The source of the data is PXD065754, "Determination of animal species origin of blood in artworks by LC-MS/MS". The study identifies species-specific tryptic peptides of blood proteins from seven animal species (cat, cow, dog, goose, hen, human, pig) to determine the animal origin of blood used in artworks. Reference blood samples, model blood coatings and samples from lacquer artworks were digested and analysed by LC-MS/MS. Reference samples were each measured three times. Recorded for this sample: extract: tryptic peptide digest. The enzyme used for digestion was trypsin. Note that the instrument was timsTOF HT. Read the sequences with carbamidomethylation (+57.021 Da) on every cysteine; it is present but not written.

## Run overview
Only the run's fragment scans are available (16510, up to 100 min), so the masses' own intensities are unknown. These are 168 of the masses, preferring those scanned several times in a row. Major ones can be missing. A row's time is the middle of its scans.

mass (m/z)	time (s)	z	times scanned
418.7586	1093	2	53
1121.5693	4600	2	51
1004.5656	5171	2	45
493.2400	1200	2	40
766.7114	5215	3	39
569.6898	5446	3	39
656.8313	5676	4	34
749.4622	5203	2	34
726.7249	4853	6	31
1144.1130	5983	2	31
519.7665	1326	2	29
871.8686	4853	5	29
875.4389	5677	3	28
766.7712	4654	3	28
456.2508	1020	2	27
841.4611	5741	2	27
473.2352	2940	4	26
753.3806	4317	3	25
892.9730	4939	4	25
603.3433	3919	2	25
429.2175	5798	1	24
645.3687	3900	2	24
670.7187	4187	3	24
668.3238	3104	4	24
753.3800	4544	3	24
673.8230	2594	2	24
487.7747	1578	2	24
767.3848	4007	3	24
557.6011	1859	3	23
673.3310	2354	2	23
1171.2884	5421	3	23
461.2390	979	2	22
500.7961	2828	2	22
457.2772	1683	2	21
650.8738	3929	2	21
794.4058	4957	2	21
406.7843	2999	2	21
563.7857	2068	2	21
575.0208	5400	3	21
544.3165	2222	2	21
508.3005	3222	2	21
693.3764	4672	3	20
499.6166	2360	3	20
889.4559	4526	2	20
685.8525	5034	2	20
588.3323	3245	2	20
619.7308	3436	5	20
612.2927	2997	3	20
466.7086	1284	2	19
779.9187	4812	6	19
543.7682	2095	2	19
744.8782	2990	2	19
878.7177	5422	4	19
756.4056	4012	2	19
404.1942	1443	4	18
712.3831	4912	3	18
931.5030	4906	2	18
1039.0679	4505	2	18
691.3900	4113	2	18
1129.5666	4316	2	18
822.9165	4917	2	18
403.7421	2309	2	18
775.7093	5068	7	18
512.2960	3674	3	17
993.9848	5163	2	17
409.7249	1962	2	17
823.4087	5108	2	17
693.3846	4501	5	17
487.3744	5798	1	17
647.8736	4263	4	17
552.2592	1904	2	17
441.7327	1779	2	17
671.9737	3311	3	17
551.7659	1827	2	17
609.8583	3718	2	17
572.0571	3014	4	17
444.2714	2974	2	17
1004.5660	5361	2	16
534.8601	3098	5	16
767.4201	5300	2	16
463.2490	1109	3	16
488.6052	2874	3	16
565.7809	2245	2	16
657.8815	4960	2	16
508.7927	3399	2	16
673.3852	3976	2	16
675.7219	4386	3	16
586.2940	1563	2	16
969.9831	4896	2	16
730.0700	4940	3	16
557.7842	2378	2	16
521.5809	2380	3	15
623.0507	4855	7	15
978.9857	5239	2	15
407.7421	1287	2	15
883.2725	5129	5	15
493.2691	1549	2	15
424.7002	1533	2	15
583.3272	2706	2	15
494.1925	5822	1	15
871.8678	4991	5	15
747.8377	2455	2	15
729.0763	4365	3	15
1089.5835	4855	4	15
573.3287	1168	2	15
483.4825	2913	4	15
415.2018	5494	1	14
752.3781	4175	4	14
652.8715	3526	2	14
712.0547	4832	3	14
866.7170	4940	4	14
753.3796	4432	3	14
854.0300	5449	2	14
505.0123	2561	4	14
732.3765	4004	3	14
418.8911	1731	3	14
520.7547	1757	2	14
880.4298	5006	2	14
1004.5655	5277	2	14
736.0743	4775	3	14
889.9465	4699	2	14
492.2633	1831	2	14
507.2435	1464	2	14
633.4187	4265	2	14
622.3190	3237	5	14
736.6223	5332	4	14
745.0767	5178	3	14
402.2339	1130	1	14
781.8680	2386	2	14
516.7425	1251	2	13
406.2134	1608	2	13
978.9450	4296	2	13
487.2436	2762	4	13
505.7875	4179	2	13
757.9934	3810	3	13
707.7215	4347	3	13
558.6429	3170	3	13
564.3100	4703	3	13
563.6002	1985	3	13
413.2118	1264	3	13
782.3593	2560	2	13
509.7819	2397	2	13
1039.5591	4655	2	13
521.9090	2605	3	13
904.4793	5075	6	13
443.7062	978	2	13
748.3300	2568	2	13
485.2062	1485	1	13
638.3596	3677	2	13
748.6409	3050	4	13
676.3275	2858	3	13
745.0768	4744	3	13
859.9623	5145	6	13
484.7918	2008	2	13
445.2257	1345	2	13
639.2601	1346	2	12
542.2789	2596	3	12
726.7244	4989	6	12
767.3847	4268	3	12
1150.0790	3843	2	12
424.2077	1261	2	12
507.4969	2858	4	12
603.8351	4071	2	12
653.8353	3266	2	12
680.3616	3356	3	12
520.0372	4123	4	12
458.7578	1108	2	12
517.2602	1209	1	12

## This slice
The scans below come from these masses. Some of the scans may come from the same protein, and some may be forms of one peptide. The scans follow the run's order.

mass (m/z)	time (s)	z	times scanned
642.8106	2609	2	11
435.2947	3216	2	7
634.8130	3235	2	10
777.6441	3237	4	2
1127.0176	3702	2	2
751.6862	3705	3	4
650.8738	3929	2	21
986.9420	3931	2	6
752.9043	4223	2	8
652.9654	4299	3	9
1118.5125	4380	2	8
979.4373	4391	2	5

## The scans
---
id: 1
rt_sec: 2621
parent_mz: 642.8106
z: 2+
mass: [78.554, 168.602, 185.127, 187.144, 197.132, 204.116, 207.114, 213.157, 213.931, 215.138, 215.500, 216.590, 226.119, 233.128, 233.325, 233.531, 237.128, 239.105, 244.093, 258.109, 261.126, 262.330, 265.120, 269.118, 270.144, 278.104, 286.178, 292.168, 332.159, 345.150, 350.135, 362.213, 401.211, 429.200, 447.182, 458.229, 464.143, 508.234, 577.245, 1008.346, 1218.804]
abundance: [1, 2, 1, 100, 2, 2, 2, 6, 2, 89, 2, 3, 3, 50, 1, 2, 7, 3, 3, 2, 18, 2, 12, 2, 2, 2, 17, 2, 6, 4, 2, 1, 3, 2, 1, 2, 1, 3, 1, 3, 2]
Possible peptides:
* TIADGFTAM[Oxidation]VDK, probability 0.90
Ion assignments: a2 187.144, b2 215.138, b3 286.178, y6-NH3(2+) 332.159, b4 401.211, y4 508.234, internal-ADG 244.093, b2-H2O 197.132, b5 458.229

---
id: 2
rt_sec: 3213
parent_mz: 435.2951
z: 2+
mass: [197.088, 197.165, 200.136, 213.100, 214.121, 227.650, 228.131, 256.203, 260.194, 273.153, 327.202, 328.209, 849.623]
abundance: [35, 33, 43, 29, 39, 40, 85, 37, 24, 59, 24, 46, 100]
Possible peptides: no confident match

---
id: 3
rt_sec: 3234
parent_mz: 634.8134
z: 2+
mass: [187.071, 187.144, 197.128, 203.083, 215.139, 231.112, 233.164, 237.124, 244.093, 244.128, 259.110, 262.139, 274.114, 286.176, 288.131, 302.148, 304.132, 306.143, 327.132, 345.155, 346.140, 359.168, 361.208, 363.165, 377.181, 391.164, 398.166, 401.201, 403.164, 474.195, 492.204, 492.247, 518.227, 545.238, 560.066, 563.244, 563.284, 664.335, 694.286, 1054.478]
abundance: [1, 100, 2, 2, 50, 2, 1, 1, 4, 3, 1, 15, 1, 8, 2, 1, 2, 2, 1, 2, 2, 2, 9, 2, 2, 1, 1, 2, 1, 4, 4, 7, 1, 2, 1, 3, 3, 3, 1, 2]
Against scan 1, this peptide measures about 15.99 Da lighter. Recurring here: scan 1's b2, b3 and b4. Shifted by that mass: that scan's y4 to 492.247.
Possible peptides:
* TIADGFTAMVDK, probability 0.99
Ion assignments: a2 187.144, b2 215.139, y2 262.139, y3 361.208, b3 286.176, y4 492.247, internal-ADG 244.093, y5 563.284, y6 664.335, y2-H2O 244.128, internal-GFTA 377.181, y10 1054.478, b2-H2O 197.128, internal-TAM 304.132, internal-AM 203.083, internal-GFT 306.143, internal-MVD 346.140, b4 401.201, internal-AD 187.071, internal-ADGF 391.164

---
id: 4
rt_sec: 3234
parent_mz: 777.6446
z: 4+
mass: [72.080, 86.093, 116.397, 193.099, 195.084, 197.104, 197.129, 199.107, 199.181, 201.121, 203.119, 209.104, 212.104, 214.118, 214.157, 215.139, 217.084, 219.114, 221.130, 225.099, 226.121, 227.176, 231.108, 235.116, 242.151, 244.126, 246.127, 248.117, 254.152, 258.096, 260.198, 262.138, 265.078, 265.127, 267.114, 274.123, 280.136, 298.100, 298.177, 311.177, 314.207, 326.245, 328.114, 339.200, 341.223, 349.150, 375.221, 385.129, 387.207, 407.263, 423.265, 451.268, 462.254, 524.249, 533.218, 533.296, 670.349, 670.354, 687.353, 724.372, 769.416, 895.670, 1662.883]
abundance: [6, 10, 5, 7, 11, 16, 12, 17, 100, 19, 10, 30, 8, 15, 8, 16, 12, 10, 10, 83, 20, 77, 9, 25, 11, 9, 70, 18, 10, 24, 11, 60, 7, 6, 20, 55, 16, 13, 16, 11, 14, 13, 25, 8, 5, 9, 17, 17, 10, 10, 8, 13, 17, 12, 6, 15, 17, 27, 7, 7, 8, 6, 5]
Possible peptides:
* LLSHCLLVTLAAHHPDDFNPSVHASLDK, probability 0.90
Ion assignments: a2 199.181, b2 227.176, y2 262.138, y6 670.354, internal-PDD 328.114, y4 462.254, internal-SHC 385.129, y3 375.221, y5 533.296, b3 314.207, internal-LLV 326.245, b4 451.268, internal-CLL 387.207, y2-H2O 244.126, y7 769.416, b6 724.372, imm(V) 72.080

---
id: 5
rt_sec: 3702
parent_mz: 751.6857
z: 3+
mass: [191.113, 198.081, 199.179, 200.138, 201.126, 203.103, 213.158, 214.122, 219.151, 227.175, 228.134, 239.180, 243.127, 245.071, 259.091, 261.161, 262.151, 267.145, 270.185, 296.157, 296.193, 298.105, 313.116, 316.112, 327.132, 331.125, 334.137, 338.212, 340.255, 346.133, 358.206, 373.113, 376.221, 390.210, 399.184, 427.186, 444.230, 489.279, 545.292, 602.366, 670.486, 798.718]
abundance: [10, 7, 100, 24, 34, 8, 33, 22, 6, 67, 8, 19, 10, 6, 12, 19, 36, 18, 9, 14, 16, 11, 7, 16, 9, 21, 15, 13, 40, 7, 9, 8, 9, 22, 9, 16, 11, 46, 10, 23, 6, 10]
Possible peptides:
* QSDIETCFGEEGANLIVQSR, probability 0.90
Ion assignments: y4 489.279, y2 262.151, y5 602.366, y3 390.210, b3 331.125, internal-GEE 316.112, b4-NH3 427.186, internal-FGE 334.137, internal-GEE-H2O 298.105, b3-H2O 313.116

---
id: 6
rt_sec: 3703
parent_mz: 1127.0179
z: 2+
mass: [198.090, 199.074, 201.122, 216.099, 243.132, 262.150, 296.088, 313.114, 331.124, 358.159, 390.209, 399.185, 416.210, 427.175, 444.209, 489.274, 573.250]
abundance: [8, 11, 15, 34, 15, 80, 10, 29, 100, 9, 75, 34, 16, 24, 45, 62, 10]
Same neutral mass as scan 5, in a different charge state and at about the same time. Shared peaks include that scan's b3, y2, y3 and y4.
Possible peptides:
* QSDIETCFGEEGANLIVQSR, probability 0.90
Ion assignments: b3 331.124, y2 262.150, y3 390.209, y4 489.274, b4 444.209, b2 216.099, b3-H2O 313.114, a4 416.210, internal-IE 243.132, b2-NH3 199.074, b5 573.250, internal-DIE 358.159, b2-H2O 198.090

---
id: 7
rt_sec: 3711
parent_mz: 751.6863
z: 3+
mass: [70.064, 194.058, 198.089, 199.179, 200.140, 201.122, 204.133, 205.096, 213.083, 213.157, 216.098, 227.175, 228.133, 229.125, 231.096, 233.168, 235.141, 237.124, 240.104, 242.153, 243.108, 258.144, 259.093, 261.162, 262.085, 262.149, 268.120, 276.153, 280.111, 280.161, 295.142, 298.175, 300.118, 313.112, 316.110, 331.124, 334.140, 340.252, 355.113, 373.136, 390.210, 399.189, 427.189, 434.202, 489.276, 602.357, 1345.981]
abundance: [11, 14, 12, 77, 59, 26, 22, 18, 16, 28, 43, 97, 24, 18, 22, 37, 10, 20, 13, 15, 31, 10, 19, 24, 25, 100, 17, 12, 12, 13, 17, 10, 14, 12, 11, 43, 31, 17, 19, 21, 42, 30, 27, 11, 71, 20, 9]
The same precursor as scan 5 and at about the same time. The peaks in common include scan 5's b3, y2, y3, y4 and y5.
Possible peptides:
* QSDIETCFGEEGANLIVQSR, probability 0.90
Ion assignments: y2 262.149, y4 489.276, b3 331.124, b2 216.098, y3 390.210, internal-FGE 334.140, internal-GAN 243.108, b4-NH3 427.189, internal-GEEG 373.136, y5 602.357, b2-H2O 198.089, b3-H2O 313.112

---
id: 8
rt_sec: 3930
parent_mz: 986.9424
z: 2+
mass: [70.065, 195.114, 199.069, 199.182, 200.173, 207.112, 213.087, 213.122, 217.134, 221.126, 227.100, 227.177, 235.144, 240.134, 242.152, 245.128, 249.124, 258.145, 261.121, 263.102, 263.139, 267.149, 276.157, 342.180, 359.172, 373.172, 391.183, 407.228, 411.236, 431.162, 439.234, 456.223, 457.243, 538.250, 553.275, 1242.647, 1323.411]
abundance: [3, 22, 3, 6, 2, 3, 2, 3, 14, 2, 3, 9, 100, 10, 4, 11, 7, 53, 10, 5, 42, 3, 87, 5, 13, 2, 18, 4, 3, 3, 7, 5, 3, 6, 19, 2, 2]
Possible peptides:
* YVPPPFNPDM[Oxidation]FNFDEK, probability 0.70
* YVPPP[Oxidation]FNPDMFNFDEK, probability 0.05
* YVPPPFNP[Oxidation]DMFNFDEK, probability 0.05
Too few site-determining ions to place the modification firmly.
Ion assignments, taking the likeliest candidate: a2 235.144, y2 276.157, y2-H2O 258.145, b2 263.139, internal-PP 195.114, internal-PPPFN 553.275, y3 391.183, internal-PFN 359.172, b2-H2O 245.128, b4-H2O 439.234, y4 538.250, internal-PPFN 456.223, b3-H2O 342.180, internal-FD 263.102, imm(P) 70.065, b4 457.243, internal-PD 213.087, y3-H2O 373.172

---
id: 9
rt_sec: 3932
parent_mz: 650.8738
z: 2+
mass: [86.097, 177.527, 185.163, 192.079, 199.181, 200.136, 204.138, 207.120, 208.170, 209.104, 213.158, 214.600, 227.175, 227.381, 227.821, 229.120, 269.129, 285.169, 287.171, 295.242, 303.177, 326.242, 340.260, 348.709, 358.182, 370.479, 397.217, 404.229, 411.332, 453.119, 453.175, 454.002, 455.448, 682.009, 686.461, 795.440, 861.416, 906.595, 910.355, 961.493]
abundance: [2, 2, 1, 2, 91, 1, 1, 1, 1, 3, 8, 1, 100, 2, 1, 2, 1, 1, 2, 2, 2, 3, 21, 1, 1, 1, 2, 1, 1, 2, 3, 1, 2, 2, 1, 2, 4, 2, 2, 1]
Possible peptides: unassigned

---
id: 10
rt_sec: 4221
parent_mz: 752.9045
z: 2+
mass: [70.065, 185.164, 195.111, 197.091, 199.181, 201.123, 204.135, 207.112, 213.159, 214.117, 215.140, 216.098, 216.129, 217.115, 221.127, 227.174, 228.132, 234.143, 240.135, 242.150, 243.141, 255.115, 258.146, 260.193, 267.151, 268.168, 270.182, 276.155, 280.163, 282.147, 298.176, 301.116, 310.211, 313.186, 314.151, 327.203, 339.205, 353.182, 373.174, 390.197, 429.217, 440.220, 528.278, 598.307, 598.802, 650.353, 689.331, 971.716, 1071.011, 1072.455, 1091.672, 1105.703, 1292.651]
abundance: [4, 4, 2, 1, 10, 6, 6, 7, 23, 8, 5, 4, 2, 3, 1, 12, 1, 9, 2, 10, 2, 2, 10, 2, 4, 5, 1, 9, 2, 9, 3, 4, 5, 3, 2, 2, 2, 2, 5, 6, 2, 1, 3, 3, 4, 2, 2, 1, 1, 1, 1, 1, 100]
Possible peptides:
* VLPPSFVDIFNEK, probability 0.55
Ion assignments: y11 1292.651, b2 213.159, y2-H2O 258.146, y2 276.155, y3 390.197, b3 310.211, y3-NH3 373.174, imm(P) 70.065, a2 185.164, internal-PPSFV 528.278, y10(2+) 598.307, internal-PP 195.111, y5 650.353

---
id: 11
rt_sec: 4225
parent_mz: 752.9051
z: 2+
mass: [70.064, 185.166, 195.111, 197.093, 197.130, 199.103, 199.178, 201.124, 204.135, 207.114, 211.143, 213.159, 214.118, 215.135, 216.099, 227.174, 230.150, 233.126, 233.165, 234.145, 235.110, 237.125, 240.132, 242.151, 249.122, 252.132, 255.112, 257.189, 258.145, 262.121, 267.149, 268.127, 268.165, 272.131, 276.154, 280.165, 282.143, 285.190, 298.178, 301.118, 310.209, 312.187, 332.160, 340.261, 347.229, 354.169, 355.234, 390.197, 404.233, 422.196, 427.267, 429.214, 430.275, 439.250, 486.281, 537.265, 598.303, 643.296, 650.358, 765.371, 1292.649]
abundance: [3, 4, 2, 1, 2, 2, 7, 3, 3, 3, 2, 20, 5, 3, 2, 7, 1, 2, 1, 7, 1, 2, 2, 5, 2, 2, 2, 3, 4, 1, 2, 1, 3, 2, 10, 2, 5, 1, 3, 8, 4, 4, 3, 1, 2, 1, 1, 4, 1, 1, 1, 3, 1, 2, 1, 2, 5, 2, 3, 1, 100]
Possible peptides:
* VLPPSFVDIFNEK, probability 0.99
Ion assignments: y11 1292.649, b2 213.159, y2 276.154, internal-PPS 282.143, y10(2+) 598.303, y3 390.197, a2 185.166, b3 310.209, y2-H2O 258.145, imm(P) 70.064, y5 650.358, internal-PSF 332.160, internal-PPSF 429.214, internal-LP 211.143, y4 537.265, internal-PP 195.111, y6 765.371

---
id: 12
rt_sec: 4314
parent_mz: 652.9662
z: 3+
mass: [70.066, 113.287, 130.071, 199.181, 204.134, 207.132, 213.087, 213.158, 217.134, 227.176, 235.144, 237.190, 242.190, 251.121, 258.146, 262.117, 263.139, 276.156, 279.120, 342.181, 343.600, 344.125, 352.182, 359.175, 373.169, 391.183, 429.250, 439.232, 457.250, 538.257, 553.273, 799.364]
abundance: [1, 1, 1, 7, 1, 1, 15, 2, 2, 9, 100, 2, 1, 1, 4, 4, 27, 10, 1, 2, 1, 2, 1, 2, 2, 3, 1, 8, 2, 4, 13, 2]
Possible peptides:
* YVPPPFNPDMFNFDEK, probability 0.90
Ion assignments: a2 235.144, b2 263.139, internal-PD 213.087, y2 276.156, b4-H2O 439.232, internal-FN 262.117, y4 538.257, y2-H2O 258.146, y3 391.183, internal-PFN 359.175, b4 457.250, y3-H2O 373.169, b3-H2O 342.181, y6 799.364, y2-NH3(2+) 130.071, imm(P) 70.066, a4 429.250

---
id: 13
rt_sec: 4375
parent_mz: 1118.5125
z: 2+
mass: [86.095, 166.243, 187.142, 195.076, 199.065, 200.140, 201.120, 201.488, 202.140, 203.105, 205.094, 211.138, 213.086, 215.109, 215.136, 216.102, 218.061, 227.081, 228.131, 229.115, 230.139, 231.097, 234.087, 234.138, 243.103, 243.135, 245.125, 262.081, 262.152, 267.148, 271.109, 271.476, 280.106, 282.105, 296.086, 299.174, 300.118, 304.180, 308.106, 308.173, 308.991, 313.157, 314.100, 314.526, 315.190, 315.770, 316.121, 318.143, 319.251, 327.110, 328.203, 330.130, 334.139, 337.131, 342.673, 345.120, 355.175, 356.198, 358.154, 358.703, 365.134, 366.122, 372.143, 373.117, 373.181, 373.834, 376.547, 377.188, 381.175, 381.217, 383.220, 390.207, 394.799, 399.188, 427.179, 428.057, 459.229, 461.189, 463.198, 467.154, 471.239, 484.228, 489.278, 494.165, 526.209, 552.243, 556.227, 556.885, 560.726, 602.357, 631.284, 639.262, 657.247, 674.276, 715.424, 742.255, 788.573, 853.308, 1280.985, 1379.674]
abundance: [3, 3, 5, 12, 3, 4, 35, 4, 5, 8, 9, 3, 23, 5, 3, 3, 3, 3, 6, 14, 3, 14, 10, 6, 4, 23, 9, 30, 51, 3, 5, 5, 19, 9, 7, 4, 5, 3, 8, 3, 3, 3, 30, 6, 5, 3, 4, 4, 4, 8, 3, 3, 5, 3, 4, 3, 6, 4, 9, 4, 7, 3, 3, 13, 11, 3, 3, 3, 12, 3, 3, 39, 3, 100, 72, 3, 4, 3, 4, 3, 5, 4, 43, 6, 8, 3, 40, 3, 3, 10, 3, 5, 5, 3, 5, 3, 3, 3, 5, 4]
Compared with scan 6, the neutral mass is about 17.01 Da lighter. The peaks in common include scan 6's y2, y3 and y4. Shifted by that mass: that scan's b5 to 556.227.
Possible peptides:
* [Gln->pyro-Glu]-QSDIETCFGEEGANLIVQSR, probability 0.90
Ion assignments: a4 399.188, b4 427.179, y2 262.152, y4 489.278, b5 556.227, y3 390.207, b3 314.100, y3-NH3 373.181, y5 602.357, y2-NH3 245.125, b3-H2O 296.086, b6-H2O 639.262, internal-FGE 334.139, internal-ANL 299.174, imm(L/I) 86.095

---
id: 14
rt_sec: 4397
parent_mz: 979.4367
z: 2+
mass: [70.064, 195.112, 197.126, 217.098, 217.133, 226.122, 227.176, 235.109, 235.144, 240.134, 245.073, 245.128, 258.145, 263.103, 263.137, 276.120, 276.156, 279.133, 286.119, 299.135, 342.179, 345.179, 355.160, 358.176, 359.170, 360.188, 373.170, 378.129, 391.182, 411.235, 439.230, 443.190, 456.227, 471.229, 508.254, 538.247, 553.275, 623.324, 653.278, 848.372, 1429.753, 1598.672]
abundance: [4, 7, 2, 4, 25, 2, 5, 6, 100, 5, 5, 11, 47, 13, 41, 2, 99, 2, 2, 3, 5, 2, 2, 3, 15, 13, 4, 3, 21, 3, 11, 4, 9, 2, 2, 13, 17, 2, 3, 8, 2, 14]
Compared with scan 12, the neutral mass is about 0.98 Da heavier. The peaks in common include scan 12's b2, y2, y3 and y4.
Possible peptides:
* YVPPPFNPDMFN[Deamidated]FDEK, probability 0.85
Ion assignments: a2 235.144, y2 276.156, y2-H2O 258.145, b2 263.137, y3 391.182, internal-PPPFN 553.275, internal-PFN 359.170, y13 1598.672, b3 360.188, internal-FN[Deamidated] 263.103, y4 538.247, b4-H2O 439.230, b2-H2O 245.128, y14(2+) 848.372, internal-PP 195.112, internal-FN[Deamidated]-CO 235.109, b3-H2O 342.179, imm(P) 70.064, y3-H2O 373.170, y5 653.278, internal-N[Deamidated]FD 378.129, internal-VP 197.126

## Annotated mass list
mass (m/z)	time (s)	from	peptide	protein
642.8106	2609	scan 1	TIADGFTAM[Oxidation]VDK	Albumin (A0A8B9E9I6)
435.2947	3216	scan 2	no label	-
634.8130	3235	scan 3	TIADGFTAMVDK	Albumin (A0A8B9E9I6)
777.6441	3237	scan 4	LLSHCLLVTLAAHHPDDFNPSVHASLDK	HBA (or a close relative)
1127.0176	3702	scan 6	QSDIETCFGEEGANLIVQSR	Albumin (A0A8B9E9I6)
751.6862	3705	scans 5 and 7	QSDIETCFGEEGANLIVQSR	Albumin (A0A8B9E9I6)
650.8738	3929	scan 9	no label	-
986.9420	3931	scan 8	YVPPPFNPDM[Oxidation]FNFDEK (uncertain)	Albumin (A0A8B9E9I6), if the peptide is right
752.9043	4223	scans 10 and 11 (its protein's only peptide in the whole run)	VLPPSFVDIFNEK	Ig-like domain-containing protein (A0A8B9E586) (rests on one peptide)
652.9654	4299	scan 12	YVPPPFNPDMFNFDEK	Albumin (A0A8B9E9I6)
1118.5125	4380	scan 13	[Gln->pyro-Glu]-QSDIETCFGEEGANLIVQSR	Albumin (A0A8B9E9I6)
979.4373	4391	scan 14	YVPPPFNPDMFN[Deamidated]FDEK	Albumin (A0A8B9E9I6)

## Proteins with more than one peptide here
- Scans 1, 3, 5, 6, 7, 12, 13 and 14: 3 peptides of Albumin (LOC106041911, A0A8B9E9I6). These scans cover residues 525-540, 574-585 and 589-608 of its 615 residues. Scan 8 may belong here too.